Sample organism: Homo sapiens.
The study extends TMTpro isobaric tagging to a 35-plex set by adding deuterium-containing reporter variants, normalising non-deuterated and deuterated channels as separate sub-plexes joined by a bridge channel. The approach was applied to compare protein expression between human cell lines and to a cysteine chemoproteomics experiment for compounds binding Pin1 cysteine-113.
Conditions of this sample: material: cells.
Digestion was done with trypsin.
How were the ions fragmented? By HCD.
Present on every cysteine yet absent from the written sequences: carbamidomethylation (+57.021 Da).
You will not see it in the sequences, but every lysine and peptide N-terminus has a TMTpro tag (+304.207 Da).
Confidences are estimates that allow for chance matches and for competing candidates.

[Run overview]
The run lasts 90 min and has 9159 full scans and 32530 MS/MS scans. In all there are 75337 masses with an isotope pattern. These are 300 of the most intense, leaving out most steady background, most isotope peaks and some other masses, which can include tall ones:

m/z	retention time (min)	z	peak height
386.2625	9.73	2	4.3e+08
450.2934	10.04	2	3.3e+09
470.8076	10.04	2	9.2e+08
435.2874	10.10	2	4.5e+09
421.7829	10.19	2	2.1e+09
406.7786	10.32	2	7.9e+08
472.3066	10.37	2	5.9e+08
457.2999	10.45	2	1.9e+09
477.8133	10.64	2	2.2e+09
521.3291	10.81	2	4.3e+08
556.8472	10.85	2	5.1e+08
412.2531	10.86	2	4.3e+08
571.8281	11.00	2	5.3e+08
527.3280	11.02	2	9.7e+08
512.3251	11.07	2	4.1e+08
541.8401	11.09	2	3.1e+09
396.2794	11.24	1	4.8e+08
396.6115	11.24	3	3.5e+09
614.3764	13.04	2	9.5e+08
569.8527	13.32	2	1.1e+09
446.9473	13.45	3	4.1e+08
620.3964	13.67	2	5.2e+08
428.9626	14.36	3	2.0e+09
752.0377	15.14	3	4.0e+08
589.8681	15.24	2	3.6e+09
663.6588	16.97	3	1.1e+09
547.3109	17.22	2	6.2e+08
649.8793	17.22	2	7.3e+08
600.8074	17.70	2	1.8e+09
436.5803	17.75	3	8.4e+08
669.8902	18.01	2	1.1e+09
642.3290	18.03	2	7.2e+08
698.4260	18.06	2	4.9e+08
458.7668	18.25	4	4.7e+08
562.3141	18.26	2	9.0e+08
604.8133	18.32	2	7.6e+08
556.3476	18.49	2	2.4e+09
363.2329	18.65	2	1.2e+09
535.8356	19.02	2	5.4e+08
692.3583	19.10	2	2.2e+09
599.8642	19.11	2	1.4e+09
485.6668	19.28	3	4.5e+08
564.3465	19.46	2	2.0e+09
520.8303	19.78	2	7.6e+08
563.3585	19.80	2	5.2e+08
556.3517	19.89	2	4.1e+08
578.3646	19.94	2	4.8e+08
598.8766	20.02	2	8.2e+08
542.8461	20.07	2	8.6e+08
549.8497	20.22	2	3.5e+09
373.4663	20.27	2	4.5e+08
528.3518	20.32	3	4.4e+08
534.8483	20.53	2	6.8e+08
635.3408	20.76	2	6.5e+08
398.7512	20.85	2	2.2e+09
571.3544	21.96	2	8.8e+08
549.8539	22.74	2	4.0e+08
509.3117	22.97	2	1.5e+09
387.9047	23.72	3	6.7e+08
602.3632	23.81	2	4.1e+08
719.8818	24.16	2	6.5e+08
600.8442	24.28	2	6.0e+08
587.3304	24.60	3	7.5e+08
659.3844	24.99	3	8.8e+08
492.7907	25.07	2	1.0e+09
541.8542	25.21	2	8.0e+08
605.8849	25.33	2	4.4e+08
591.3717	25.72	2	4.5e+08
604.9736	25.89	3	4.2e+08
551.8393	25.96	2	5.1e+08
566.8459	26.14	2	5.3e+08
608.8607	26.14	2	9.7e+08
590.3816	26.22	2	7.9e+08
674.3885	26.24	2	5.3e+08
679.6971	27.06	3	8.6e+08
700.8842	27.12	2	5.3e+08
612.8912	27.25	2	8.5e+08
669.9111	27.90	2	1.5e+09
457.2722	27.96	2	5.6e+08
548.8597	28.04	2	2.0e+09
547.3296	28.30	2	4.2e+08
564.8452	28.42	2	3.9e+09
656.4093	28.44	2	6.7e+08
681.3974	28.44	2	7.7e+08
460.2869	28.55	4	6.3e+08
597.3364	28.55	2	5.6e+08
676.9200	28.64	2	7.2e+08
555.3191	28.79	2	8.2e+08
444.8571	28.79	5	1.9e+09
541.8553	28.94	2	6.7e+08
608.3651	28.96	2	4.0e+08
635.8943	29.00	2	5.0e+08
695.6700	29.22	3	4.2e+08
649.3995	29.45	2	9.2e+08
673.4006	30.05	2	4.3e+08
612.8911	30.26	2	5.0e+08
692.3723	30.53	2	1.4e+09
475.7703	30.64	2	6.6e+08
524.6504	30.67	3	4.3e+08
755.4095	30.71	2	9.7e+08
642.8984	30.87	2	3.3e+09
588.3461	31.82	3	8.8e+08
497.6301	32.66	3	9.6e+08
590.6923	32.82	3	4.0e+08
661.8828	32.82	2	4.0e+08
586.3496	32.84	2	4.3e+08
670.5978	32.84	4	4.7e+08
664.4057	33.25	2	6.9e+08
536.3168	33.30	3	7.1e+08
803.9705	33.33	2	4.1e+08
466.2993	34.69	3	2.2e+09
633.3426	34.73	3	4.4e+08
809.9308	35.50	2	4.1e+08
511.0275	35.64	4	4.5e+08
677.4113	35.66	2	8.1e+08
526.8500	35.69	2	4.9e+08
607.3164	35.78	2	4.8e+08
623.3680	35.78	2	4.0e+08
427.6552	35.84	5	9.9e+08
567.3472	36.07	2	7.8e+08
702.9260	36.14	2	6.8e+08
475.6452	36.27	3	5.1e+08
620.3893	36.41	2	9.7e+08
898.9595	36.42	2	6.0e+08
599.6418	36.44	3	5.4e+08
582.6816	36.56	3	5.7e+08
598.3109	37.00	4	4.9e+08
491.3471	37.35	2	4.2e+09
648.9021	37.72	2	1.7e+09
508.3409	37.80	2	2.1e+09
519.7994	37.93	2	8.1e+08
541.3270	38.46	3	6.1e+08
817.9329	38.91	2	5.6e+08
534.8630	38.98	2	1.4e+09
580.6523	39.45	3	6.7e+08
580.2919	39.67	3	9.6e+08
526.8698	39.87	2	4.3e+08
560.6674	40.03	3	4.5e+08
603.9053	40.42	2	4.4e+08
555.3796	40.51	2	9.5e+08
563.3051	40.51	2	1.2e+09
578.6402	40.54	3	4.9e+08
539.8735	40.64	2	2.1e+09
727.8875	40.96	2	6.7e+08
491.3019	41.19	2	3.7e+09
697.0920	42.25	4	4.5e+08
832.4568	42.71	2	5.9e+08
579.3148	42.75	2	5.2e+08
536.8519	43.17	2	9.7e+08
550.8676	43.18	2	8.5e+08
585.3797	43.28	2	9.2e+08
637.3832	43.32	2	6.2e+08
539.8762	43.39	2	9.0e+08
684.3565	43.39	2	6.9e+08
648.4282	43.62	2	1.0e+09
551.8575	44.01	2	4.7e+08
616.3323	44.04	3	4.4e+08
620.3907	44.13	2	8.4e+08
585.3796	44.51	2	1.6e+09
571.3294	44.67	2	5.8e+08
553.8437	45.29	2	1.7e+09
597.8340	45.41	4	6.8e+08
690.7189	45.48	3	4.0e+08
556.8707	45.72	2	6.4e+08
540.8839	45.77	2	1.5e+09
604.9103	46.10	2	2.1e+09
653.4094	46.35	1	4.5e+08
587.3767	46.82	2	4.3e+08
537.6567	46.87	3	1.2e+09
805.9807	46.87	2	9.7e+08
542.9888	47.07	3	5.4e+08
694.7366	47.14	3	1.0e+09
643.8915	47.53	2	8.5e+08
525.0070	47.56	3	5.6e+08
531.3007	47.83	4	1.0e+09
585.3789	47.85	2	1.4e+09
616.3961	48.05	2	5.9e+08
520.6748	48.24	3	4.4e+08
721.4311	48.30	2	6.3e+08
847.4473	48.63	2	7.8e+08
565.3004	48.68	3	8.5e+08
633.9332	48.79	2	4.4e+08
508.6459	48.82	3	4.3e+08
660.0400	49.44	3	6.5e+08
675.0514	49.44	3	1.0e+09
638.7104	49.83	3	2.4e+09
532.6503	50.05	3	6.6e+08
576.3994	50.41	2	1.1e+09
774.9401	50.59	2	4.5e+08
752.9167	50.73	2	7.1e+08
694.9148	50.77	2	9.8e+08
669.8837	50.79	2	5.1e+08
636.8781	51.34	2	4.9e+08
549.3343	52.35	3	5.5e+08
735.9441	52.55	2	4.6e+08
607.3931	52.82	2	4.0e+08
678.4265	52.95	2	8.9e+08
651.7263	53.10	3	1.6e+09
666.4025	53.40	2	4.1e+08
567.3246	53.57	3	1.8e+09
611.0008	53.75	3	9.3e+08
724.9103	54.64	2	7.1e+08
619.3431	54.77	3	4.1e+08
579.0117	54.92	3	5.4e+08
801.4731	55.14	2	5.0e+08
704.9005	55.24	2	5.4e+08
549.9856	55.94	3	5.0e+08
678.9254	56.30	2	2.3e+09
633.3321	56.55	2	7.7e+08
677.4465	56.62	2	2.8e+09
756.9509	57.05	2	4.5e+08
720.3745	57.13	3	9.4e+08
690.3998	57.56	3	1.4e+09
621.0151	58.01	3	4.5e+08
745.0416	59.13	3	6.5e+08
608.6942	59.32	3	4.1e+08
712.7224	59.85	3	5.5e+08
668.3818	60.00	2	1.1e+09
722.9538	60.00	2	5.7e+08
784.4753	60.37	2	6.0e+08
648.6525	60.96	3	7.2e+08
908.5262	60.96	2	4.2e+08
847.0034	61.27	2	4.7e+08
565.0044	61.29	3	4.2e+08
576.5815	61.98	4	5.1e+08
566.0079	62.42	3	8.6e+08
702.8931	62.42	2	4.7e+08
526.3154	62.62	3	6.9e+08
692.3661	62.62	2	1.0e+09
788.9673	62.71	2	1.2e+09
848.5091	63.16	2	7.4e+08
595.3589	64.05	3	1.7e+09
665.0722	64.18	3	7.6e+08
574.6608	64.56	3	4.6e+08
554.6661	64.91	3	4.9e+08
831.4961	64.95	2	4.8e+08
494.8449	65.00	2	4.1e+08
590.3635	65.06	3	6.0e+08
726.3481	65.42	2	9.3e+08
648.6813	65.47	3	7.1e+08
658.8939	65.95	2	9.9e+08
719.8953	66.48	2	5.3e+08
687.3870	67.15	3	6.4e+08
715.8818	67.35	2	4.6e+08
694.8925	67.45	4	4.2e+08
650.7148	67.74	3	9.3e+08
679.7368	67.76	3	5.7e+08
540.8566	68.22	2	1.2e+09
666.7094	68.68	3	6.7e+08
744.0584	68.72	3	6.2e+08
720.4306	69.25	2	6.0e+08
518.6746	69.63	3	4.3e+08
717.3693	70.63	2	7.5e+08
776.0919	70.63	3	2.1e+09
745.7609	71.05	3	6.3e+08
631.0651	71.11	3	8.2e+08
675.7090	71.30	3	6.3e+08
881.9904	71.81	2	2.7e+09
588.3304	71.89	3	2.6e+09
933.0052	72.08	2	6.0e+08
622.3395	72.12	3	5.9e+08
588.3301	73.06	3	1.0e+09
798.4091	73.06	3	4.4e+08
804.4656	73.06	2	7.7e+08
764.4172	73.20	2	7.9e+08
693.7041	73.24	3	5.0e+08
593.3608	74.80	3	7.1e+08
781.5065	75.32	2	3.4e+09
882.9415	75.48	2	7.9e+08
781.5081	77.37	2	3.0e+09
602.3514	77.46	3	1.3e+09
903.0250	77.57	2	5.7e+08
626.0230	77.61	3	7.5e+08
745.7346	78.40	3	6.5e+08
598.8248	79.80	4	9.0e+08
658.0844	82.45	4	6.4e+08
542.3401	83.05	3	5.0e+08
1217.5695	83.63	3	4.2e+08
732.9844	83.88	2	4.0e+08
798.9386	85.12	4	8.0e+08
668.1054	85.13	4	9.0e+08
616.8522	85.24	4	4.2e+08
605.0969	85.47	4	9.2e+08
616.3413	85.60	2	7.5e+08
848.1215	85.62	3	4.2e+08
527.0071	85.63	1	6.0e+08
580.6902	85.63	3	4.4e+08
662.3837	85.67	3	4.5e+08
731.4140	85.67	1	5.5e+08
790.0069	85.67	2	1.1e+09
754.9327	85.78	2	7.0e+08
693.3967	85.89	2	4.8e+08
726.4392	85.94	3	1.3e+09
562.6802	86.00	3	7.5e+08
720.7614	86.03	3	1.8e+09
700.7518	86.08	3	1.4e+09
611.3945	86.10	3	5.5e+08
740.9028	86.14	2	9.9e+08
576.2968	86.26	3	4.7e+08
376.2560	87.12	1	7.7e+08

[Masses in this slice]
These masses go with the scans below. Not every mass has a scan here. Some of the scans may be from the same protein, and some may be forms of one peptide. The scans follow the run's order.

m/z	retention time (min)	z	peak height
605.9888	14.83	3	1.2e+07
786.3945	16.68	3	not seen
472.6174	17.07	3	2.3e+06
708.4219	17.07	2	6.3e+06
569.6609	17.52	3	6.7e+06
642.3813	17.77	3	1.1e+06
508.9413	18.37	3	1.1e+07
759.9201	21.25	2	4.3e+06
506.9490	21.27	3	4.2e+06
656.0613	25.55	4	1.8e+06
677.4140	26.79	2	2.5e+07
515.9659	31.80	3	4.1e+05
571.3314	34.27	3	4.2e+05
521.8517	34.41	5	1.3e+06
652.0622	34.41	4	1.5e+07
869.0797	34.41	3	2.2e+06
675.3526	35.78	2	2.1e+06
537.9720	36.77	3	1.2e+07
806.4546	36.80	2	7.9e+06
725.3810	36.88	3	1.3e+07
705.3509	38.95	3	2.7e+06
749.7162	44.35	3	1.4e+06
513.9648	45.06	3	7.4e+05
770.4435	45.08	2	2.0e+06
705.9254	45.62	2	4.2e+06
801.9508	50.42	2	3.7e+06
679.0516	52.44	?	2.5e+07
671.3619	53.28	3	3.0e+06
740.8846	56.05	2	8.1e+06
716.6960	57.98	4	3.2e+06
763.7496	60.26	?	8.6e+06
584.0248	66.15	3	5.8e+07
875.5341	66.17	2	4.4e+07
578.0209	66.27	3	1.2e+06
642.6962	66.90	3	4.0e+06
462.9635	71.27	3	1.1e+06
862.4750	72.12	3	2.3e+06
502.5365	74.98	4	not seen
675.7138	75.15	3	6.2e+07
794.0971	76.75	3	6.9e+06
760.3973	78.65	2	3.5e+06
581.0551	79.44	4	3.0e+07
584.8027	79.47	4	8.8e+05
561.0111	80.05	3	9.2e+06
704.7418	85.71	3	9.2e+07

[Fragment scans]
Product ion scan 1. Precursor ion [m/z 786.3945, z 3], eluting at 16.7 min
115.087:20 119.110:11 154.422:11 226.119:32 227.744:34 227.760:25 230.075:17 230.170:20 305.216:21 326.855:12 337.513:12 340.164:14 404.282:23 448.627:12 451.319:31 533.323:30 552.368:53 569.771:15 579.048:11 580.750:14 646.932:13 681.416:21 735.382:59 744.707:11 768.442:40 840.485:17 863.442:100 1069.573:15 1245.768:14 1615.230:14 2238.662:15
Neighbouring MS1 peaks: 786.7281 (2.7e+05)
Matched peaks:
  451.319 y1+ +K
  552.368 y2+ +T
  681.416 y3+ +E
  768.442 y4+ +S
  404.282 b1+ +V
  533.323 b2+ +E
  735.382 b4+ +SD
  863.442 b5+ +Q
  226.119 int(QP)
  230.075 int(ND)
  340.164 int(PQN)
  305.216 cleaved tag
Possible peptides:
  VESDQPQNSNDASETK (0.99)
Protein: Zinc finger homeobox protein 4 (ZFHX4, Q86UP3)

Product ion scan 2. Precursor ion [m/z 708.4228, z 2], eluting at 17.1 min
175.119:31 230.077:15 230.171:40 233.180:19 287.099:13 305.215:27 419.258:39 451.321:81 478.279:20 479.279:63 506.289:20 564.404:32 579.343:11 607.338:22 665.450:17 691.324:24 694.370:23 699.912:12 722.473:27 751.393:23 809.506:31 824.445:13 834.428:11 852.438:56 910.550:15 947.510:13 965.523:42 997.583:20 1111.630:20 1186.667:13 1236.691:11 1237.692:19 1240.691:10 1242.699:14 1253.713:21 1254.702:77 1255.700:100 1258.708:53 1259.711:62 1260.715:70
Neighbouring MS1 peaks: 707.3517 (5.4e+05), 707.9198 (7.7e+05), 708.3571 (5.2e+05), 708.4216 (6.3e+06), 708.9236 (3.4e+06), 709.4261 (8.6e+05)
Matched peaks:
  451.321 y1+ +K
  564.404 y2+ +I
  665.450 y3+ +T
  722.473 y4+ +G
  809.506 y5+ +S
  910.550 y6+ +T
  997.583 y7+ +S
  419.258 b1+ +N
  506.289 b2+ +S
  607.338 b3+ +T
  694.370 b4+ +S
  751.393 b5+ +G
  852.438 b6+ +T
  965.523 b7+ +I
  834.428 b6-H2O+
  947.510 b7-H2O+
  579.343 a3+
  824.445 a6+
  699.912 p-NH3++
  305.215 cleaved tag
Possible peptides:
  NSTSGTIK (0.99)
Protein: Nucleolus and neural progenitor protein (NEPRO, Q6NW34)

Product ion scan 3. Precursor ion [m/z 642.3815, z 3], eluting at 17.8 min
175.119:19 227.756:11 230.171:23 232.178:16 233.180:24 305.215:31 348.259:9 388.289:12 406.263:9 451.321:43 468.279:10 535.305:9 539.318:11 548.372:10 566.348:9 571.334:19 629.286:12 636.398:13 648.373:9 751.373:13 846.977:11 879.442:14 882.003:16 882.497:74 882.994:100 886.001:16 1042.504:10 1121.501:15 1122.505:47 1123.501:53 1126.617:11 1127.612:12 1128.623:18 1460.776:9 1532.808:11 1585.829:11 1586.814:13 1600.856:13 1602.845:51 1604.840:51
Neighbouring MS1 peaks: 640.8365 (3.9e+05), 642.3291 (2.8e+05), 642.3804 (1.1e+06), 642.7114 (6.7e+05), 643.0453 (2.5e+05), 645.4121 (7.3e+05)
Matched peaks:
  451.321 y1+ +K
  406.263 b1+ +T
  535.305 b2+ +E
  879.442 b5+ +SEQ
  1042.504 b6+ +Y
  305.215 cleaved tag
Possible peptides:
  TESEQYKK (0.90)
Protein: Arf-GAP with GTPase, ANK repeat and PH domain-containing protein 2 (AGAP2, Q99490)

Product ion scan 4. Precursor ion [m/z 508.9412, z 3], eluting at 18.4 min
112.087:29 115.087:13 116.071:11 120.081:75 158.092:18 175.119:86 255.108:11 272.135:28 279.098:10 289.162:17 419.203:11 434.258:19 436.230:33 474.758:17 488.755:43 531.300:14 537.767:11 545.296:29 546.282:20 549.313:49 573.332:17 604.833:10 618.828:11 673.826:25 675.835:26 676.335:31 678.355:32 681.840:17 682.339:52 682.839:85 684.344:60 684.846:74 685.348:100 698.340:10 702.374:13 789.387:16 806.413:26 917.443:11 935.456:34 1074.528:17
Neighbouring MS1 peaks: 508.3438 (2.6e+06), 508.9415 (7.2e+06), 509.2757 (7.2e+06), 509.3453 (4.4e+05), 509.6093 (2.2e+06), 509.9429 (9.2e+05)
Matched peaks:
  175.119 y1+ +R
  289.162 y2+ +N
  436.230 y3+ +F
  549.313 y4+ +L
  678.355 y5+ +E
  806.413 y6+ +Q
  935.456 y7+ +E
  546.282 y8++ +R
  434.258 b1+ +E
  488.755 b5++
  545.296 b6++ +L
  618.828 b7++ +F
  158.092 y1-NH3+
  272.135 y2-NH3+
  419.203 y3-NH3+
  531.300 y4-H2O+
  789.387 y6-NH3+
  917.443 y7-H2O+
  1074.528 y8-NH3+
  537.767 y8-NH3++
  573.332 b2-NH3+
  702.374 b3-NH3+
  112.087 immonium R-NH3
  120.081 immonium F
Possible peptides:
  EREQELFNR (0.99)
Protein: RNA polymerase-associated protein RTF1 homolog (RTF1, Q92541)

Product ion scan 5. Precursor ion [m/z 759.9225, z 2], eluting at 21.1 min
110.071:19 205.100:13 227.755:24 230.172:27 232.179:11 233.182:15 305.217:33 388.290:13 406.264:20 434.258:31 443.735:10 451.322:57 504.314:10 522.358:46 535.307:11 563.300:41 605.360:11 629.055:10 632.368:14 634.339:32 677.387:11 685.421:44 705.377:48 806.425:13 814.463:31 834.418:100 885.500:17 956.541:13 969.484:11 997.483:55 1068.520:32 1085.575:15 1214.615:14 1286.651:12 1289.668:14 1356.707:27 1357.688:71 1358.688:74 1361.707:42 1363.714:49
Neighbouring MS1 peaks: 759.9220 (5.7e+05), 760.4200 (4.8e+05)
Matched peaks:
  451.322 y1+ +K
  522.358 y2+ +A
  685.421 y3+ +Y
  814.463 y4+ +E
  885.500 y5+ +A
  956.541 y6+ +A
  1085.575 y7+ +E
  434.258 b1+ +E
  563.300 b2+ +E
  634.339 b3+ +A
  705.377 b4+ +A
  834.418 b5+ +E
  997.483 b6+ +Y
  1068.520 b7+ +A
  406.264 a1+
  535.307 a2+
  806.425 a5+
  969.484 a6+
  305.217 cleaved tag
Possible peptides:
  EEAAEYAK (0.90)
Protein: Small ribosomal subunit protein eS6 (RPS6, P62753)

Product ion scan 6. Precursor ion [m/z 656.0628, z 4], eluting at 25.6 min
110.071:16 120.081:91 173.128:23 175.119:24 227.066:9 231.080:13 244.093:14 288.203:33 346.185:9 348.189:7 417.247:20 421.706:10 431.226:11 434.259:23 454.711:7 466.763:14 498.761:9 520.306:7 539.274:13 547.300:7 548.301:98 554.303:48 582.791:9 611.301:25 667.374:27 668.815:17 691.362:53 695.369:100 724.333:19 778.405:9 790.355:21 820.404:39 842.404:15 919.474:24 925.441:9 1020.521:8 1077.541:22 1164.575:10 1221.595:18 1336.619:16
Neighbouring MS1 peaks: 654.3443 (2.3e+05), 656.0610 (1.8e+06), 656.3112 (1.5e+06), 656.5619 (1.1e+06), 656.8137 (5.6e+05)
Matched peaks:
  175.119 y1+ +R
  288.203 y2+ +L
  417.247 y3+ +E
  554.303 y4+ +H
  691.362 y5+ +H
  346.185 y5++
  820.404 y6+ +E
  919.474 y7+ +V
  1020.521 y8+ +T
  1077.541 y9+ +G
  539.274 y9++
  1164.575 y10+ +S
  582.791 y10++
  1221.595 y11+ +G
  611.301 y11++
  1336.619 y12+ +D
  668.815 y12++
  790.355 y14++ +DQ
  434.259 b1+ +E
  548.301 b2+ +N
  695.369 b3+ +F
  842.404 b4+ +M(ox)
  724.333 y13-NH3++
  778.405 b4-CH4SO+
  925.441 b5-H2O+
  520.306 a2+
  667.374 a3+
  244.093 int(DQ)
  110.071 immonium H
  120.081 immonium F
Possible peptides:
  ENFM(ox)TVDQDGSGTVEHHELR (0.99)
Protein: Grancalcin (GCA, P28676)

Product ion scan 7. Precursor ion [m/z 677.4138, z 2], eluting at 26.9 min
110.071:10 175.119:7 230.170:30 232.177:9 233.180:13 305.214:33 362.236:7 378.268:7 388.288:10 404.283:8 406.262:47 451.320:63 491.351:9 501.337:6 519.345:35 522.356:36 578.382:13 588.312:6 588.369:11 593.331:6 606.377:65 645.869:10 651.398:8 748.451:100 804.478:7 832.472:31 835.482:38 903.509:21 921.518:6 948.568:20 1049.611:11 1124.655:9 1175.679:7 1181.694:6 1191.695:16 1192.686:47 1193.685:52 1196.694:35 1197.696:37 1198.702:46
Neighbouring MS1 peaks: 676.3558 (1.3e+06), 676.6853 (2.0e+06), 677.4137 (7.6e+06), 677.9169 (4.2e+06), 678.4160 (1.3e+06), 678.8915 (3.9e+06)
Matched peaks:
  451.320 y1+ +K
  522.356 y2+ +A
  651.398 y3+ +E
  748.451 y4+ +P
  835.482 y5+ +S
  948.568 y6+ +L
  406.262 b1+ +T
  519.345 b2+ +L
  606.377 b3+ +S
  832.472 b5+ +PE
  903.509 b6+ +A
  501.337 b2-H2O+
  588.369 b3-H2O+
  378.268 a1+
  491.351 a2+
  578.382 a3+
  804.478 a5+
  305.214 cleaved tag
Possible peptides:
  TLSPEAK (0.99)
Protein: RAC-beta serine/threonine-protein kinase (AKT2, P31751)

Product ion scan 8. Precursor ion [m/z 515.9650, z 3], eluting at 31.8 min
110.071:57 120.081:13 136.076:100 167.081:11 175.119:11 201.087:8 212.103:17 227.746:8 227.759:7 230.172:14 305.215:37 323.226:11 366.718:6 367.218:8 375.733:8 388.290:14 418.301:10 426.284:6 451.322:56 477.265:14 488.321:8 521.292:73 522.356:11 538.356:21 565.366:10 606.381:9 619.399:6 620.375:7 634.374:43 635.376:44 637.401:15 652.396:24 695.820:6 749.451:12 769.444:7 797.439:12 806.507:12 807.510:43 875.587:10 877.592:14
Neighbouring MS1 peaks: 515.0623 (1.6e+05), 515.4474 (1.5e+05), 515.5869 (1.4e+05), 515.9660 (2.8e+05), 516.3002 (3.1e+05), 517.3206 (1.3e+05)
Matched peaks:
  451.322 y1+ +K
  538.356 y2+ +S
  652.396 y3+ +N
  749.451 y4+ +P
  521.292 b2+ +TD
  634.374 b3+ +L
  797.439 b4+ +Y
  635.376 y3-NH3+
  366.718 y4-NH3++
  606.381 a3+
  769.444 a4+
  212.103 int(PN)
  136.076 immonium Y
  305.215 cleaved tag
Possible peptides:
  TDLYPNSK (0.99)
Protein: Nucleolus and neural progenitor protein (NEPRO, Q6NW34)

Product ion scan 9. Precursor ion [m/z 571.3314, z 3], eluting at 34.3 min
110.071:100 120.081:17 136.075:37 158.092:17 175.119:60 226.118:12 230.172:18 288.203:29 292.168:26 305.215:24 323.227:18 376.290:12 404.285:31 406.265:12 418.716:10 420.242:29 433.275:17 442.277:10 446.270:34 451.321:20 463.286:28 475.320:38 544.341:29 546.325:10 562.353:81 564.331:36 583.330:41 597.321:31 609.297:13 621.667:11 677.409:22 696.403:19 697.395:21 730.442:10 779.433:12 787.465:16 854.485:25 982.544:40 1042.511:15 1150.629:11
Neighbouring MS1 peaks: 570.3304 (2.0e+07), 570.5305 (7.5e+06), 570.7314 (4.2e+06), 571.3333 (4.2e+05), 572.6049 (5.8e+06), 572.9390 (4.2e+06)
Matched peaks:
  175.119 y1+ +R
  446.270 y4+ +ALS
  583.330 y5+ +H
  292.168 y5++
  854.485 y8+ +GTL
  982.544 y10+ +GA
  1150.629 y12+ +PA
  404.285 b1+ +V
  475.320 b2+ +A
  562.353 b3+ +S
  730.442 b5+ +PA
  787.465 b6+ +G
  158.092 y1-NH3+
  544.341 b3-H2O+
  376.290 a1+
  226.118 int(PAG)
  110.071 immonium H
  305.215 cleaved tag
Possible peptides:
  VASPAGAGTLHALSR (0.99)
Protein: Guanine nucleotide exchange protein SMCR8 (SMCR8, Q8TEV9)

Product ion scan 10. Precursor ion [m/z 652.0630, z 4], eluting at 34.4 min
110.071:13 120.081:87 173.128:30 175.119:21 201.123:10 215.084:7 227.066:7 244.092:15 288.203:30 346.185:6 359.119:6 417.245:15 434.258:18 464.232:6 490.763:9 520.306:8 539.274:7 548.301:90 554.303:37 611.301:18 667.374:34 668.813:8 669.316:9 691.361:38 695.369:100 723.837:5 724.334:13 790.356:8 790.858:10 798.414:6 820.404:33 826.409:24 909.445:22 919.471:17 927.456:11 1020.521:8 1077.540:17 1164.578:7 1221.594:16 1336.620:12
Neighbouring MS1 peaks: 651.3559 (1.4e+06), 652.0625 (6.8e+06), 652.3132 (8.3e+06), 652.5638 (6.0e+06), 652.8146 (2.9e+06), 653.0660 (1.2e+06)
Compared with scan 6, the neutral mass is about 16.00 Da lighter. Recurring here: scan 6's y9+, y9++, y10+, y11+, y11++, y12+, y12++ and y14++. Moved by the same mass: scan 6's b4+ to 826.409.
Matched peaks:
  175.119 y1+ +R
  288.203 y2+ +L
  417.245 y3+ +E
  554.303 y4+ +H
  691.361 y5+ +H
  346.185 y5++
  820.404 y6+ +E
  919.471 y7+ +V
  1020.521 y8+ +T
  1077.540 y9+ +G
  539.274 y9++
  1164.578 y10+ +S
  1221.594 y11+ +G
  611.301 y11++
  1336.620 y12+ +D
  668.813 y12++
  790.356 y14++ +DQ
  434.258 b1+ +E
  548.301 b2+ +N
  695.369 b3+ +F
  826.409 b4+ +M
  927.456 b5+ +T
  723.837 y13-H2O++
  724.334 y13-NH3++
  909.445 b5-H2O+
  520.306 a2+
  667.374 a3+
  798.414 a4+
  173.128 int(TV-CO)
  201.123 int(TV)
  244.092 int(DQ)
  359.119 int(DQD)
  110.071 immonium H
  120.081 immonium F
  669.316 y12++ M+1
  790.858 y14++ M+1
Possible peptides:
  ENFMTVDQDGSGTVEHHELR (0.99)
Protein: Grancalcin (GCA, P28676)

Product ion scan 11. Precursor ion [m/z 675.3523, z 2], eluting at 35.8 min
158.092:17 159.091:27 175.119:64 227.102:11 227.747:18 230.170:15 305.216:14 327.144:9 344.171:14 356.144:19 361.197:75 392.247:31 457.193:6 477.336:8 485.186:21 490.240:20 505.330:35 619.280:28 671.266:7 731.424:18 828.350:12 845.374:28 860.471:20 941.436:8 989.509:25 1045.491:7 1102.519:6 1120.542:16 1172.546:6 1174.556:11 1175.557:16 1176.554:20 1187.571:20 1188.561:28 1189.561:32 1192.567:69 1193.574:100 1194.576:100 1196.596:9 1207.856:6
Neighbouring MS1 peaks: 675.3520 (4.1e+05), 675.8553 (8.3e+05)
Matched peaks:
  175.119 y1+ +R
  361.197 y2+ +W
  490.240 y3+ +E
  619.280 y4+ +E
  845.374 y6+ +PE
  392.247 b1+ +S
  505.330 b2+ +L
  731.424 b4+ +PE
  860.471 b5+ +E
  989.509 b6+ +E
  158.092 y1-NH3+
  344.171 y2-NH3+
  828.350 y6-NH3+
  941.436 y7-NH3+
  477.336 a2+
  227.102 int(PE)
  356.144 int(PEE)
  485.186 int(PEEE)
  671.266 int(PEEEW)
  159.091 immonium W
  305.216 cleaved tag
Possible peptides:
  SLPEEEWR (0.99)
Protein: Zinc finger homeobox protein 4 (ZFHX4, Q86UP3)

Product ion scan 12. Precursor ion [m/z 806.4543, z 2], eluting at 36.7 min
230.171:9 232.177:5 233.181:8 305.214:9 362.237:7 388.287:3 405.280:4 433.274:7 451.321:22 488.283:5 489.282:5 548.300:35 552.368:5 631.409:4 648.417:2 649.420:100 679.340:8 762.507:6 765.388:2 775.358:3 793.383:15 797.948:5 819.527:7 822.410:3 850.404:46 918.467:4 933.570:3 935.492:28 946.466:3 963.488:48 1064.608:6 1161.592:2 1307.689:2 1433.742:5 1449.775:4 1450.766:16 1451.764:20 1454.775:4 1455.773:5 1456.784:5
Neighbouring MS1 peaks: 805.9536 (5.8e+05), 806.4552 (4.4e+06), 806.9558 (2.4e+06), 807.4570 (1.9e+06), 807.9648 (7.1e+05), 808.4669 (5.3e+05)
Matched peaks:
  451.321 y1+ +K
  552.368 y2+ +T
  649.420 y3+ +P
  762.507 y4+ +L
  819.527 y5+ +G
  933.570 y6+ +N
  1064.608 y7+ +M
  362.237 b1+ +G
  433.274 b2+ +A
  548.300 b3+ +D
  679.340 b4+ +M
  793.383 b5+ +N
  850.404 b6+ +G
  963.488 b7+ +L
  1161.592 b9+ +PT
  631.409 y3-H2O+
  946.466 b7-NH3+
  405.280 a2+
  765.388 a5+
  822.410 a6+
  935.492 a7+
  797.948 p-NH3++
  305.214 cleaved tag
Possible peptides:
  GADMNGLPTK (0.99)
Protein: UPF0729 protein C18orf32 (C18orf32, Q8TCD1)

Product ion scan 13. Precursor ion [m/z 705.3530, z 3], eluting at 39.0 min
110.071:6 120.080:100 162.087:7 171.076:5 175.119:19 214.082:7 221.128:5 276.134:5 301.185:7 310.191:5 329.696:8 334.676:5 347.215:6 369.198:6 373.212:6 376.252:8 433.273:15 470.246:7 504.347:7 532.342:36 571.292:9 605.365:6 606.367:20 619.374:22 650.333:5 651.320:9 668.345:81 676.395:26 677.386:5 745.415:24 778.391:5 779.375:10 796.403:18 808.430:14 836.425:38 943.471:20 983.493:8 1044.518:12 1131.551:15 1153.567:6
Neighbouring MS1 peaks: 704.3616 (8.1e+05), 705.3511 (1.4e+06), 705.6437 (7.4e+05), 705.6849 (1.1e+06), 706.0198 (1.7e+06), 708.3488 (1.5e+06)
Matched peaks:
  175.119 y1+ +R
  369.198 y3+ +GH
  470.246 y4+ +T
  571.292 y5+ +T
  668.345 y6+ +P
  334.676 y6++
  796.403 y7+ +Q
  943.471 y8+ +F
  1044.518 y9+ +T
  1131.551 y10+ +S
  376.252 b1+ +A
  433.273 b2+ +G
  532.342 b3+ +V
  619.374 b4+ +S
  676.395 b5+ +G
  836.425 b6+ +C
  983.493 b7+ +F
  650.333 y6-H2O+
  651.320 y6-NH3+
  778.391 y7-H2O+
  779.375 y7-NH3+
  1153.567 b9-H2O+
  504.347 a3+
  808.430 a6+
  276.134 int(FQ)
  110.071 immonium H
  120.080 immonium F
Possible peptides:
  AGVSGCFSTFQPTTGHR (0.99)
Protein: THAP domain-containing protein 11 (THAP11, Q96EK4)

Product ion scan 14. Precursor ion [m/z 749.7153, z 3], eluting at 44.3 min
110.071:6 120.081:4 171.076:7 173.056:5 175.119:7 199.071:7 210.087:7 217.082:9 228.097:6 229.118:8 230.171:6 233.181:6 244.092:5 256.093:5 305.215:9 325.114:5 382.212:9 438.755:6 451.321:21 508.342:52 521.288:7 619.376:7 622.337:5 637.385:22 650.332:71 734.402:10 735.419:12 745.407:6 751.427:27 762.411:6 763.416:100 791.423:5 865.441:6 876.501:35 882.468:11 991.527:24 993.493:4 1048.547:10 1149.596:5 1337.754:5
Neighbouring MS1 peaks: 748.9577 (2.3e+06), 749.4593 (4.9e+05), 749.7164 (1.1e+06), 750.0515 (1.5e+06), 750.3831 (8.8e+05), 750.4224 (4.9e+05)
Matched peaks:
  451.321 y1+ +K
  508.342 y2+ +G
  637.385 y3+ +E
  751.427 y4+ +N
  882.468 y5+ +M
  521.288 b2+ +SE
  650.332 b3+ +E
  763.416 b4+ +I
  876.501 b5+ +I
  991.527 b6+ +D
  1048.547 b7+ +G
  1149.596 b8+ +T
  619.376 y3-H2O+
  734.402 y4-NH3+
  865.441 y5-NH3+
  993.493 y6-H2O+
  745.407 b4-H2O+
  622.337 a3+
  735.419 a4+
  173.056 int(DG)
  199.071 int(SE-H2O)
  217.082 int(SE)
  229.118 int(ID)
  244.092 int(NE)
  305.215 cleaved tag
Possible peptides:
  SEEIIDGTSEMNEGK (0.99)
Protein: Sp110 nuclear body protein (SP110, Q9HB58)

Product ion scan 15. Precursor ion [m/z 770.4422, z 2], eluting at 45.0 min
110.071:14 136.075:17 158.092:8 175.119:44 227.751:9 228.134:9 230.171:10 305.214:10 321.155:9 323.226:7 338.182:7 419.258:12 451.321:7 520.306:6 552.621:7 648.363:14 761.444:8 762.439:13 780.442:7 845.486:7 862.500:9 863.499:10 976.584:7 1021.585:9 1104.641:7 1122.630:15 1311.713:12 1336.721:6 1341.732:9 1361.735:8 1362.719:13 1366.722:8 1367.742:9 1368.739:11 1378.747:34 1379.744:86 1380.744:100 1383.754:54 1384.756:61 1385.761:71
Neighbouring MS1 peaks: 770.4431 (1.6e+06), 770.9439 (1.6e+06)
Matched peaks:
  175.119 y1+ +R
  338.182 y2+ +Y
  419.258 b1+ +N
  520.306 b2+ +T
  648.363 b3+ +Q
  761.444 b4+ +L
  862.500 b5+ +T
  158.092 y1-NH3+
  321.155 y2-NH3+
  136.075 immonium Y
  305.214 cleaved tag
  863.499 b5+ M+1
Possible peptides:
  NTQLTLQVYR (0.99)
Protein: Tripartite motif-containing protein 14 (TRIM14, Q14142)

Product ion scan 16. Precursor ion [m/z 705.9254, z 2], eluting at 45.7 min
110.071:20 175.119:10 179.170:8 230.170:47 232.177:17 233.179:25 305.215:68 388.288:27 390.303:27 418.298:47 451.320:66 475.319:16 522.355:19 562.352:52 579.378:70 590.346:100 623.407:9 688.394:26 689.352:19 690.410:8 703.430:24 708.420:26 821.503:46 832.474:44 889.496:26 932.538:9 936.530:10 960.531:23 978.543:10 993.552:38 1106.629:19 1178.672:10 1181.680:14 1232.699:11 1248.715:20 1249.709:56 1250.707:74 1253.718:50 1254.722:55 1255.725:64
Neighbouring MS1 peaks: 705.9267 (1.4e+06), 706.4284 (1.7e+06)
Matched peaks:
  451.320 y1+ +K
  522.355 y2+ +A
  579.378 y3+ +G
  708.420 y4+ +E
  821.503 y5+ +L
  936.530 y6+ +D
  993.552 y7+ +G
  418.298 b1+ +L
  475.319 b2+ +G
  590.346 b3+ +D
  703.430 b4+ +L
  832.474 b5+ +E
  889.496 b6+ +G
  960.531 b7+ +A
  690.410 y4-H2O+
  390.303 a1+
  562.352 a3+
  932.538 a7+
  305.215 cleaved tag
Possible peptides:
  LGDLEGAK (0.99)
Protein: Pentatricopeptide repeat-containing protein 1, mitochondrial (PTCD1, O75127)

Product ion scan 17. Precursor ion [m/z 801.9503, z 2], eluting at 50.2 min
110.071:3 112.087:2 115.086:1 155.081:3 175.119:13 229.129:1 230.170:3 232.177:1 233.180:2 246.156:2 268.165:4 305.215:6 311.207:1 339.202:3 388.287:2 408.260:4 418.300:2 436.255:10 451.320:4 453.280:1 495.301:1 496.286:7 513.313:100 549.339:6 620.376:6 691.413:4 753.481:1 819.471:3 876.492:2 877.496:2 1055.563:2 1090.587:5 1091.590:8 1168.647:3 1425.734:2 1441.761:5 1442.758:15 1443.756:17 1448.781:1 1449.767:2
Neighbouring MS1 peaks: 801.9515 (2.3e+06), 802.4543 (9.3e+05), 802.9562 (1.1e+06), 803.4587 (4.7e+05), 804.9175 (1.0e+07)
Matched peaks:
  175.119 y1+ +R
  246.156 y2+ +A
  513.313 y5+ +PGL
  436.255 b1+ +M
  549.339 b2+ +L
  620.376 b3+ +A
  691.413 b4+ +A
  819.471 b5+ +Q
  876.492 b6+ +G
  1090.587 b8+ +VD
  229.129 y2-NH3+
  496.286 y5-NH3+
  408.260 a1+
  155.081 int(PG)
  268.165 int(PGL)
  339.202 int(PGLA)
  112.087 immonium R-NH3
  305.215 cleaved tag
Possible peptides:
  MLAAQGVDPGLAR (0.99)
Protein: Thymidine phosphorylase (TYMP, P19971)

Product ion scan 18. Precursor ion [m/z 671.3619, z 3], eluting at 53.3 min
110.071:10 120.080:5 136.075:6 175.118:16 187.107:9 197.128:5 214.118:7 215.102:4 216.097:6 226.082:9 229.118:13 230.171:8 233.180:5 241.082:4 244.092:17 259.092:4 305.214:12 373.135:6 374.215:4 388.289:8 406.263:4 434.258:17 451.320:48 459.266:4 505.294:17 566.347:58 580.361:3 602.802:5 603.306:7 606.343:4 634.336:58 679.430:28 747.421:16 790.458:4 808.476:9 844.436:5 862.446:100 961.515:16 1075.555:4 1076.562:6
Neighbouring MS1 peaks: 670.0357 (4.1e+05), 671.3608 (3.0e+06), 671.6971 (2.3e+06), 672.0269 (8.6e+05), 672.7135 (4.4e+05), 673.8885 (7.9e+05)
Matched peaks:
  451.320 y1+ +K
  566.347 y2+ +D
  679.430 y3+ +L
  808.476 y4+ +E
  434.258 b1+ +E
  505.294 b2+ +A
  634.336 b3+ +E
  747.421 b4+ +L
  862.446 b5+ +D
  961.515 b6+ +V
  1075.555 b7+ +N
  790.458 y4-H2O+
  844.436 b5-H2O+
  406.263 a1+
  606.343 a3+
  187.107 int(DV-CO)
  214.118 int(VN)
  215.102 int(DV)
  216.097 int(NE-CO)
  226.082 int(NE-H2O)
  229.118 int(LD)
  241.082 int(EE-H2O)
  244.092 int(NE)
  259.092 int(EE)
  373.135 int(NEE)
  305.214 cleaved tag
Possible peptides:
  EAELDVNEELDK (0.99)
Protein: Platelet-activating factor acetylhydrolase IB subunit beta (PAFAH1B1, P43034)

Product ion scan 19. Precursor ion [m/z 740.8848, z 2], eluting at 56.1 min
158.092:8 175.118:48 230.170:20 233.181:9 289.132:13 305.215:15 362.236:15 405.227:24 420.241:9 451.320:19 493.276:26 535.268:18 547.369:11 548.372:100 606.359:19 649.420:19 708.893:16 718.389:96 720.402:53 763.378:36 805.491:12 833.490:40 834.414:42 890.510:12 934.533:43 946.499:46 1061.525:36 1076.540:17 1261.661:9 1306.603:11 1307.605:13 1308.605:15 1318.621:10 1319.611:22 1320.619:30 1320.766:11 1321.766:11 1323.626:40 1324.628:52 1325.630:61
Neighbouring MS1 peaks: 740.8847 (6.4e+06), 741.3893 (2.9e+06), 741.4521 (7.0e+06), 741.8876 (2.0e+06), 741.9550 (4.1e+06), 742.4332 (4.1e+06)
Matched peaks:
  175.118 y1+ +R
  405.227 y3+ +VM
  718.389 y6+ +AIE
  946.499 y8+ +LD
  1061.525 y9+ +D
  420.241 b1+ +D
  535.268 b2+ +D
  763.378 b4+ +LD
  834.414 b5+ +A
  1076.540 b7+ +IE
  158.092 y1-NH3+
  289.132 y2-NH3+
  305.215 cleaved tag
Possible peptides:
  DDLDAIEVMR (0.99)
Protein: Ubiquitin carboxyl-terminal hydrolase 28 (USP28, Q96RU2)

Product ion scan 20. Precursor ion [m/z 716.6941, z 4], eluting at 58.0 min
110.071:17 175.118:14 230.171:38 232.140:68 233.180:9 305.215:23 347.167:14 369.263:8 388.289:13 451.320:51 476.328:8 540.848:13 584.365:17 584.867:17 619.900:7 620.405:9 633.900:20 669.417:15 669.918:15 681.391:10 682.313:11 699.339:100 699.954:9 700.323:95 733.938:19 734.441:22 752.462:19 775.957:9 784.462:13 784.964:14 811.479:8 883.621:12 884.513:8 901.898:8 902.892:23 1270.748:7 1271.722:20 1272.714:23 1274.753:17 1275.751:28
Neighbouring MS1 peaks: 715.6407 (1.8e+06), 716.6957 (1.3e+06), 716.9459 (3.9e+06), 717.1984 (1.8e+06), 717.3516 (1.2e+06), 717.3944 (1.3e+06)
Matched peaks:
  451.320 y1+ +K
  883.621 y2+ +K
  369.263 b1++ +K
  476.328 b3++ +IT
  540.848 b4++ +E
  584.365 b5++ +S
  633.900 b6++ +V
  669.417 b7++ +A
  733.938 b8++ +E
  784.462 b9++ +T
  305.215 cleaved tag
  584.867 b5++ M+1
  669.918 b7++ M+1
  734.441 b8++ M+1
  784.964 b9++ M+1
Possible peptides:
  KITESVAETAQTIKK (0.99)
Protein: Synapse-associated protein 1 (SYAP1, Q96A49)

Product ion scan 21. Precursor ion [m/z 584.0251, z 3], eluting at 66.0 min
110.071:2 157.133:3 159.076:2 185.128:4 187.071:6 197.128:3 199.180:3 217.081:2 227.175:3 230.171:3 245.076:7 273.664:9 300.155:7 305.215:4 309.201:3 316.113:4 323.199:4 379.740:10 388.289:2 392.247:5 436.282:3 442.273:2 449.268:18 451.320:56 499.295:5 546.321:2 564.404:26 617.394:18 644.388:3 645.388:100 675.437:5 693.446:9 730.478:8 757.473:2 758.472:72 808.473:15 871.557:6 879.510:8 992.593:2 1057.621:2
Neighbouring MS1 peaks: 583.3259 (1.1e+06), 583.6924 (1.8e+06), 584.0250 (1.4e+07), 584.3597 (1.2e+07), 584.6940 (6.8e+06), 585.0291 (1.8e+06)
Matched peaks:
  451.320 y1+ +K
  564.404 y2+ +I
  693.446 y3+ +E
  808.473 y4+ +D
  879.510 y5+ +A
  992.593 y6+ +L
  392.247 b1+ +S
  449.268 b2+ +G
  546.321 b3+ +P
  645.388 b4+ +V
  758.472 b5+ +I
  871.557 b6+ +L
  1057.621 b8+ +AD
  675.437 y3-H2O+
  617.394 a4+
  730.478 a5+
  157.133 int(LA-CO)
  159.076 int(AD-CO)
  185.128 int(LA)
  187.071 int(AD)
  197.128 int(PV)
  199.180 int(IL-CO)
  217.081 int(DE-CO)
  227.175 int(IL)
  245.076 int(DE)
  300.155 int(LAD)
  316.113 int(ADE)
  305.215 cleaved tag
Possible peptides:
  SGPVILADEIK (0.99)
Protein: Arfaptin-1 (ARFIP1, P53367)

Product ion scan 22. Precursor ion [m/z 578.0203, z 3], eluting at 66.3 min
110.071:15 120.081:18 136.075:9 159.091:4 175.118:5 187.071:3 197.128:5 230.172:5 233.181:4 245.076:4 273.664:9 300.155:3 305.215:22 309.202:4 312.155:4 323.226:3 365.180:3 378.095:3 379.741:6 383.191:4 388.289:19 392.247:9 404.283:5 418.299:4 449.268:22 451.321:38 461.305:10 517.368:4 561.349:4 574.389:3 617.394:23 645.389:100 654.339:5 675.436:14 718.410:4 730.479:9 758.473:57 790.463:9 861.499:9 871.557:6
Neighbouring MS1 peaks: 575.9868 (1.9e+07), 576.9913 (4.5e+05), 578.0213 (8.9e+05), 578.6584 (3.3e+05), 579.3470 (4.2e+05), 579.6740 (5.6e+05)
Against scan 21, this peptide measures about 18.01 Da lighter. Shared peaks include scan 21's b1+, b2+, b4+, b5+, b6+ and y1+. Shifted by that mass: that scan's y3+ to 675.436, y4+ to 790.463, y5+ to 861.499.
Matched peaks:
  451.321 y1+ +K
  675.436 y3+ +E(-h2o)I
  790.463 y4+ +D
  861.499 y5+ +A
  392.247 b1+ +S
  449.268 b2+ +G
  645.389 b4+ +PV
  758.473 b5+ +I
  871.557 b6+ +L
  617.394 a4+
  730.479 a5+
  187.071 int(AD)
  197.128 int(PV)
  300.155 int(LAD)
  305.215 cleaved tag
Possible peptides:
  SGPVILADE(-h2o)IK (0.75)
  SGPVILAD(-h2o)EIK (0.10)
The fragments leave the site open.
Protein: Arfaptin-1 (ARFIP1, P53367)

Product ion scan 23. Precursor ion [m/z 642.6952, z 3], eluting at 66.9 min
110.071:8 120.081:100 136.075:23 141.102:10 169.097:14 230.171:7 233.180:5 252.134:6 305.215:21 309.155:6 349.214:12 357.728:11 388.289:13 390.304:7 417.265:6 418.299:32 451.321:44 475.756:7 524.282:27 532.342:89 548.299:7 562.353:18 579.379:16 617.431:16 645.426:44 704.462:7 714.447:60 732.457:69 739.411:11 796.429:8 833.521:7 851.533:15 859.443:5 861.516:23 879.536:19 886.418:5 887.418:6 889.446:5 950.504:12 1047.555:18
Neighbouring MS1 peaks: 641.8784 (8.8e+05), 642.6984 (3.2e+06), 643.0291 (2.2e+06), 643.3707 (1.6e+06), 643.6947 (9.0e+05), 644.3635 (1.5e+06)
Matched peaks:
  451.321 y1+ +K
  579.379 y2+ +Q
  739.411 y3+ +C
  796.429 y4+ +G
  950.504 y6+ +AT(-h2o)
  475.756 y6++
  1047.555 y7+ +P
  524.282 y7++
  418.299 b1+ +L
  532.342 b2+ +N
  645.426 b3+ +I
  732.457 b4+ +S
  562.353 y2-NH3+
  714.447 b4-H2O+
  861.516 b5-H2O+
  390.304 a1+
  617.431 a3+
  704.462 a4+
  141.102 int(PA-CO)
  169.097 int(PA)
  252.134 int(PAT(-h2o))
  309.155 int(PAT(-h2o)G)
  120.081 immonium F
  305.215 cleaved tag
Possible peptides:
  LNISFPAT(-h2o)GCQK (0.85)
Protein: Small ribosomal subunit protein eS6 (RPS6, P62753)

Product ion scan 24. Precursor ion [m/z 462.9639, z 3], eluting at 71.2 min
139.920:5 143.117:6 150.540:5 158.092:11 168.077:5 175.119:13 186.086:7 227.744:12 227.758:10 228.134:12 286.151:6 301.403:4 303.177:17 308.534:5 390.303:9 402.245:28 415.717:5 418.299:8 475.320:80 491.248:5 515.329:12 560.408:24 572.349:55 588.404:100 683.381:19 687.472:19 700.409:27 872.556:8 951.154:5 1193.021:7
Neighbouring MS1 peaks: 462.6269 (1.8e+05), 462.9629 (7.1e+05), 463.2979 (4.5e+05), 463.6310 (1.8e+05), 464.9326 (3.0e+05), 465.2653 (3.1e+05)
Matched peaks:
  175.119 y1+ +R
  303.177 y3+ +GA
  402.245 y4+ +V
  515.329 y5+ +I
  572.349 y6+ +G
  700.409 y7+ +Q
  418.299 b1+ +L
  475.320 b2+ +G
  588.404 b3+ +I
  687.472 b4+ +V
  872.556 b6+ +QG
  158.092 y1-NH3+
  286.151 y3-NH3+
  683.381 y7-NH3+
  390.303 a1+
  560.408 a3+
  186.086 int(QG)
  228.134 int(VQ)
Possible peptides:
  LGIVQGIVGAR (0.99)
Protein: Laminin subunit beta-2 (LAMB2, P55268)

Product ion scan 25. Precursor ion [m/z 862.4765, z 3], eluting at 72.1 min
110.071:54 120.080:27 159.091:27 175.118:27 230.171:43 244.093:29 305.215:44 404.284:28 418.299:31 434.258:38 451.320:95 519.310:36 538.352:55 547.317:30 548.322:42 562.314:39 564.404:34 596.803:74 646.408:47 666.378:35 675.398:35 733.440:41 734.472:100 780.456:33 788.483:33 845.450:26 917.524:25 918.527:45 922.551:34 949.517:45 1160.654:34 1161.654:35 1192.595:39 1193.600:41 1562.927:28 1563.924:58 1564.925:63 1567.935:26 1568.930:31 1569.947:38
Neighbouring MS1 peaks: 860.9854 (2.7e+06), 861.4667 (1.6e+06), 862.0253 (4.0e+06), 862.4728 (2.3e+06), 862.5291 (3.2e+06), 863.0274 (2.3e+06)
Matched peaks:
  451.320 y1+ +K
  538.352 y2+ +S
  734.472 y4+ +PV
  922.551 y6+ +ST
  418.299 b1+ +I
  646.408 b3+ +DL
  733.440 b4+ +S
  949.517 b6+ +SE
  1192.595 b8+ +NE
  305.215 cleaved tag
  1193.600 b8+ M+1
Possible peptides:
  IDLSSENELASTVSTPVSK (0.99)
Protein: Zinc finger homeobox protein 4 (ZFHX4, Q86UP3)

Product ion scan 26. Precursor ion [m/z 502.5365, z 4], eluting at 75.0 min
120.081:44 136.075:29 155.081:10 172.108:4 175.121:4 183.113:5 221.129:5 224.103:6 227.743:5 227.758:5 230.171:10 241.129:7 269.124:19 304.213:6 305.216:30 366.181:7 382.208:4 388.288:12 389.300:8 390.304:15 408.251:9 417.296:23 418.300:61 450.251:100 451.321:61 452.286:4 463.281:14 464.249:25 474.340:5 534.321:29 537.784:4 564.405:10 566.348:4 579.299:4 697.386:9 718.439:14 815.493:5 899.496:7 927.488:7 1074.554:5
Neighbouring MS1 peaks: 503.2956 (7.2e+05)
Matched peaks:
  451.321 y1+ +K
  564.405 y2+ +L
  463.281 b2+ +GT
  534.321 b3+ +A
  697.386 b4+ +Y
  927.488 b6+ +T(-h2o)F
  1074.554 b7+ +F
  718.439 y4-NH3+
  815.493 y5-NH3+
  408.251 y5-NH3++
  899.496 a6+
  269.124 int(PGN)
  382.208 int(PGNL)
  120.081 immonium F
  136.075 immonium Y
  305.216 cleaved tag
Possible peptides:
  GTAYT(-h2o)FFTPGNLK (0.85)
Protein: Probable ATP-dependent RNA helicase DDX17 (DDX17, Q92841)

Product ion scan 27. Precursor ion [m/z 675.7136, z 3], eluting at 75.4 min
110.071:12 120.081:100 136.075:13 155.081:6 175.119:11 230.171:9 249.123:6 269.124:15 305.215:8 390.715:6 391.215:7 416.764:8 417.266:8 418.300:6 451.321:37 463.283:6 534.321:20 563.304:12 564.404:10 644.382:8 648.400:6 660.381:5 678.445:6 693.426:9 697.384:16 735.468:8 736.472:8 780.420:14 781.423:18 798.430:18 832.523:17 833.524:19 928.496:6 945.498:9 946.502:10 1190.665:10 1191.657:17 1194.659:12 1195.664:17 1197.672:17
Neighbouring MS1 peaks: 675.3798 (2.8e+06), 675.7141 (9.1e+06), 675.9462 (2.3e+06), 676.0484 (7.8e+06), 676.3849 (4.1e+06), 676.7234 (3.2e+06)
Against scan 26, this peptide measures about 18.00 Da heavier. The peaks in common include scan 26's b2+, b3+, b4+, y1+ and y2+. Moved by the same mass: that scan's b6+ to 945.498.
Matched peaks:
  451.321 y1+ +K
  564.404 y2+ +L
  678.445 y3+ +N
  735.468 y4+ +G
  832.523 y5+ +P
  416.764 y5++
  463.283 b2+ +GT
  534.321 b3+ +A
  697.384 b4+ +Y
  798.430 b5+ +T
  945.498 b6+ +F
  780.420 b5-H2O+
  155.081 int(PG)
  249.123 int(TF)
  269.124 int(PGN)
  120.081 immonium F
  136.075 immonium Y
  305.215 cleaved tag
  417.266 y5++ M+1
  833.524 y5+ M+1
  946.502 b6+ M+1
Possible peptides:
  GTAYTFFTPGNLK (0.99)
Protein: Probable ATP-dependent RNA helicase DDX17 (DDX17, Q92841)

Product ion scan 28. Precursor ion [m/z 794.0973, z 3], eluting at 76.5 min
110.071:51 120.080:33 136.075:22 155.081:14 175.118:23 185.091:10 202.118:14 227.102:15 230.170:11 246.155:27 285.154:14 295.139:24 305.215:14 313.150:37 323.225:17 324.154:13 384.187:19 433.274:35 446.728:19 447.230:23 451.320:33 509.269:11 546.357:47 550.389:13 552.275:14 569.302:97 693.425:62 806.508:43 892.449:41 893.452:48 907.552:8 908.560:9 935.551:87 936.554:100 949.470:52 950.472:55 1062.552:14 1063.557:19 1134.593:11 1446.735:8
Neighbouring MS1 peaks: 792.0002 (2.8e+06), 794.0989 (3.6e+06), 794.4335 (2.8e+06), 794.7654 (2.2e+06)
Matched peaks:
  175.118 y1+ +R
  246.155 y2+ +A
  569.302 y5+ +PPE
  285.154 y5++
  892.449 y8+ +PPE
  446.728 y8++
  949.470 y9+ +G
  1062.552 y10+ +L
  433.274 b1+ +Q
  546.357 b2+ +L
  693.425 b3+ +F
  806.508 b4+ +L
  935.551 b5+ +E
  552.275 y5-NH3+
  907.552 a5+
  155.081 int(GP)
  185.091 int(PS)
  227.102 int(EP)
  295.139 int(PSQ-H2O)
  313.150 int(PSQ)
  324.154 int(PPE)
  384.187 int(PSQA)
  120.080 immonium F
  305.215 cleaved tag
  908.560 a5+ M+1
  936.554 b5+ M+1
  950.472 y9+ M+1
Possible peptides:
  QLFLEPSQALGPPEPPEAR (0.99)
Protein: Pentatricopeptide repeat-containing protein 1, mitochondrial (PTCD1, O75127)

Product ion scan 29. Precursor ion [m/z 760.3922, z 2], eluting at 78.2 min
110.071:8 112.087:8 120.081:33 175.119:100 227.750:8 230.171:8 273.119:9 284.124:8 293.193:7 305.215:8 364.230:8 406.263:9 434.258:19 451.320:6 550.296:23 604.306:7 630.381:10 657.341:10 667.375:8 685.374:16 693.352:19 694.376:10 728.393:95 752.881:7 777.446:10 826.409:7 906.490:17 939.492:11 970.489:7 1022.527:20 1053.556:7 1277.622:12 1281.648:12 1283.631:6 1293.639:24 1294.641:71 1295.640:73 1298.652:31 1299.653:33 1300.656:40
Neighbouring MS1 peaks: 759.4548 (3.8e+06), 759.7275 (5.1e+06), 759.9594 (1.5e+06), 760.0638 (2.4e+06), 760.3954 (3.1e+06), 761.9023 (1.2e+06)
Matched peaks:
  175.119 y1+ +R
  550.296 y4+ +FID
  826.409 y6+ +FE
  939.492 y7+ +L
  434.258 b1+ +E
  694.376 b3+ +M(ox)L
  970.489 b5+ +FE
  273.119 y2-NH3+
  1022.527 y8-CH4SO+
  630.381 b3-CH4SO+
  777.446 b4-CH4SO+
  906.490 b5-CH4SO+
  1053.556 b6-CH4SO+
  406.263 a1+
  728.393 p-CH4SO++
  112.087 immonium R-NH3
  120.081 immonium F
  305.215 cleaved tag
Possible peptides:
  EM(ox)LFEFIDR (0.99)
Protein: mRNA-capping enzyme (RNGTT, O60942)

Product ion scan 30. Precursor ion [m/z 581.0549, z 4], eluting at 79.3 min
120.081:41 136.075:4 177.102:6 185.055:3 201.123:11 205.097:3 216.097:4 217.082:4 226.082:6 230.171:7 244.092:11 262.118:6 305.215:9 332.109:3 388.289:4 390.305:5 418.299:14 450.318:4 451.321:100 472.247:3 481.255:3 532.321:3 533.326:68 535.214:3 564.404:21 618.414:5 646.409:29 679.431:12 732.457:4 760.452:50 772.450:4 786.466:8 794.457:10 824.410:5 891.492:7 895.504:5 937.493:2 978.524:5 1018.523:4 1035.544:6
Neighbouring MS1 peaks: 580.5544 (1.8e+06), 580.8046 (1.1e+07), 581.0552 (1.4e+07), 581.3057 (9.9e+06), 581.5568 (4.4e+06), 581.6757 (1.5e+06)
Matched peaks:
  451.321 y1+ +K
  564.404 y2+ +L
  679.431 y3+ +D
  794.457 y4+ +D
  895.504 y5+ +T
  418.299 b1+ +I
  533.326 b2+ +D
  646.409 b3+ +I
  760.452 b4+ +N
  891.492 b5+ +M
  978.524 b6+ +S
  1035.544 b7+ +G
  1018.523 b7-NH3+
  390.305 a1+
  618.414 a3+
  732.457 a4+
  177.102 int(GF-CO)
  205.097 int(GF)
  216.097 int(NE-CO)
  217.082 int(TD)
  226.082 int(NE-H2O)
  244.092 int(NE)
  262.118 int(FN)
  332.109 int(TDD)
  120.081 immonium F
  305.215 cleaved tag
Possible peptides:
  IDINMSGFNETDDLK isolated at M+1 (0.98)
Protein: Plastin-3 (PLS3, P13797)

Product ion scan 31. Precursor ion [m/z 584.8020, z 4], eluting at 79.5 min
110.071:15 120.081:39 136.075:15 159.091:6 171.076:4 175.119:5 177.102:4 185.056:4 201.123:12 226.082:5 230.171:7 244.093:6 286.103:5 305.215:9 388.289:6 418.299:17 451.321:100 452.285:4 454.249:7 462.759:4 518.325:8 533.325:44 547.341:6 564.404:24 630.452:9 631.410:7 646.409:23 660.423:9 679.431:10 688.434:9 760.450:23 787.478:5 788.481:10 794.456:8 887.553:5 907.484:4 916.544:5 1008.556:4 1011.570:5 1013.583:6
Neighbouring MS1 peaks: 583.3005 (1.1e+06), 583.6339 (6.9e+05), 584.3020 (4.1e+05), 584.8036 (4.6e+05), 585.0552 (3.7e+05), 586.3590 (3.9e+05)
Matched peaks:
  451.321 y1+ +K
  564.404 y2+ +L
  679.431 y3+ +D
  794.456 y4+ +D
  418.299 b1+ +I
  533.325 b2+ +D
  646.409 b3+ +I
  760.450 b4+ +N
  907.484 b5+ +M(ox)
  226.082 int(NE-H2O)
  244.093 int(NE)
  120.081 immonium F
  305.215 cleaved tag
Possible peptides:
  IDINM(ox)SGFNETDDLK (0.99)
Protein: Plastin-3 (PLS3, P13797)

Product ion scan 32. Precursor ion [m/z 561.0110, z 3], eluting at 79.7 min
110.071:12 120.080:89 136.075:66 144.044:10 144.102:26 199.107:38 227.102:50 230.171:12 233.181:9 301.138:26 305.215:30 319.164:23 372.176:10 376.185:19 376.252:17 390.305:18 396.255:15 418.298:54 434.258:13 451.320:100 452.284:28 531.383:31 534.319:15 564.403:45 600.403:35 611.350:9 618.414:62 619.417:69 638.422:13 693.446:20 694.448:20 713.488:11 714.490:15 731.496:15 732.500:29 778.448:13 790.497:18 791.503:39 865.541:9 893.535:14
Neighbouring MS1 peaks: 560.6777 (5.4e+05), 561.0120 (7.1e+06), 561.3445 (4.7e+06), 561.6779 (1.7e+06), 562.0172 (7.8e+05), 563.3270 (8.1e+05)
Matched peaks:
  451.320 y1+ +K
  564.403 y2+ +I
  693.446 y3+ +E
  790.497 y4+ +P
  418.298 b1+ +I
  531.383 b2+ +L
  618.414 b3+ +S
  731.496 b4+ +L
  600.403 b3-H2O+
  713.488 b4-H2O+
  390.305 a1+
  305.215 cleaved tag
Possible peptides:
  ILSLCPEIK (0.99)
Protein: Pyridoxal phosphate homeostasis protein (PLPBP, O94903)

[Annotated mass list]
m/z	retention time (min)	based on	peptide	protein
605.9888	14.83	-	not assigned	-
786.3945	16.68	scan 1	VESDQPQNSNDASETK	ZFHX4
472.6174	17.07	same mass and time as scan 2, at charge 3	NSTSGTIK	NEPRO
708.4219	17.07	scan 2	NSTSGTIK	NEPRO
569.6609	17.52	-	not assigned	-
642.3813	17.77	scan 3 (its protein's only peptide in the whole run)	TESEQYKK	AGAP2 (rests on one peptide)
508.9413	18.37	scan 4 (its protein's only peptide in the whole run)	EREQELFNR	RTF1 (rests on one peptide)
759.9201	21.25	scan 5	EEAAEYAK	RPS6
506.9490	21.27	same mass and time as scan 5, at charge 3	EEAAEYAK	RPS6
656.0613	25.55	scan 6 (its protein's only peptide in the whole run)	ENFM(ox)TVDQDGSGTVEHHELR	GCA (rests on one peptide)
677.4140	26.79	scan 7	TLSPEAK	AKT2
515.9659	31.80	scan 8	TDLYPNSK	NEPRO
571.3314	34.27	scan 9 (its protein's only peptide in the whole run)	VASPAGAGTLHALSR	SMCR8 (rests on one peptide)
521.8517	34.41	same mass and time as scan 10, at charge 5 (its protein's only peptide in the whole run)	ENFMTVDQDGSGTVEHHELR	GCA (rests on one peptide)
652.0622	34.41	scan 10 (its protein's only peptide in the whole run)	ENFMTVDQDGSGTVEHHELR	GCA (rests on one peptide)
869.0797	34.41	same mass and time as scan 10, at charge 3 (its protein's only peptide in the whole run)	ENFMTVDQDGSGTVEHHELR	GCA (rests on one peptide)
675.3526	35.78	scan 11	SLPEEEWR	ZFHX4
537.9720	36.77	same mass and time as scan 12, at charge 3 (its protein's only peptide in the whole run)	GADMNGLPTK	C18orf32 (rests on one peptide)
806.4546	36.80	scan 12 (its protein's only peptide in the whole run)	GADMNGLPTK	C18orf32 (rests on one peptide)
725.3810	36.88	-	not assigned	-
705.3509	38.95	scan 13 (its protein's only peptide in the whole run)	AGVSGCFSTFQPTTGHR	THAP11 (rests on one peptide)
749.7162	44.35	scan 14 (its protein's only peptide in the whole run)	SEEIIDGTSEMNEGK	SP110 (rests on one peptide)
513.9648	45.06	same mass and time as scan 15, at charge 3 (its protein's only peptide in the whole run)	NTQLTLQVYR	TRIM14 (rests on one peptide)
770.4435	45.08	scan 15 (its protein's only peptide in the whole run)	NTQLTLQVYR	TRIM14 (rests on one peptide)
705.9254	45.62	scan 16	LGDLEGAK	PTCD1
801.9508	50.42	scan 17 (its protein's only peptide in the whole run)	MLAAQGVDPGLAR	TYMP (rests on one peptide)
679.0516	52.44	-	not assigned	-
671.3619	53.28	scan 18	EAELDVNEELDK	PAFAH1B1
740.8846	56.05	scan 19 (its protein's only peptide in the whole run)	DDLDAIEVMR	USP28 (rests on one peptide)
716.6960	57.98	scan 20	KITESVAETAQTIKK	SYAP1
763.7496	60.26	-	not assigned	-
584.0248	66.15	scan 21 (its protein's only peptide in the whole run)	SGPVILADEIK	ARFIP1 (rests on one peptide)
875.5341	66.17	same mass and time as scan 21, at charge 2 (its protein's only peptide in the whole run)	SGPVILADEIK	ARFIP1 (rests on one peptide)
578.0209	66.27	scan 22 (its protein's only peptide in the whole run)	SGPVILADE(-h2o)IK (site uncertain)	ARFIP1 (rests on one peptide)
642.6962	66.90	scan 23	LNISFPAT(-h2o)GCQK	RPS6
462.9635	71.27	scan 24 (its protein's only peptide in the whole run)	LGIVQGIVGAR	LAMB2 (rests on one peptide)
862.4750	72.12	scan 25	IDLSSENELASTVSTPVSK	ZFHX4
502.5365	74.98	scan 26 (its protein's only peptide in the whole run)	GTAYT(-h2o)FFTPGNLK	DDX17 (rests on one peptide)
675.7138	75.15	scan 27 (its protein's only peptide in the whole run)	GTAYTFFTPGNLK	DDX17 (rests on one peptide)
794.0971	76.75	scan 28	QLFLEPSQALGPPEPPEAR	PTCD1
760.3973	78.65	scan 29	EM(ox)LFEFIDR	RNGTT
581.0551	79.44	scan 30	IDINMSGFNETDDLK isolated at M+1	PLS3
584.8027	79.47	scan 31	IDINM(ox)SGFNETDDLK	PLS3
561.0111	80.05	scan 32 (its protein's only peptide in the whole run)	ILSLCPEIK	PLPBP (rests on one peptide)
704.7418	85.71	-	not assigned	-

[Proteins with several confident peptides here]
- Scans 1, 11 and 25: 3 peptides of Zinc finger homeobox protein 4 (ZFHX4, Q86UP3). These scans cover residues 903-910, 2695-2713 and 3303-3318 of its 3567 residues.
- Scans 2 and 8: 2 peptides of Nucleolus and neural progenitor protein (NEPRO, Q6NW34). These scans cover residues 497-504 and 546-553 of its 567 residues.
- Scans 5 and 23: 2 peptides of Small ribosomal subunit protein eS6 (RPS6, P62753). These scans cover residues 3-14 and 204-211 of its 249 residues.
- Scans 16 and 28: 2 peptides of Pentatricopeptide repeat-containing protein 1, mitochondrial (PTCD1, O75127). These scans cover residues 387-405 and 533-540 of its 700 residues.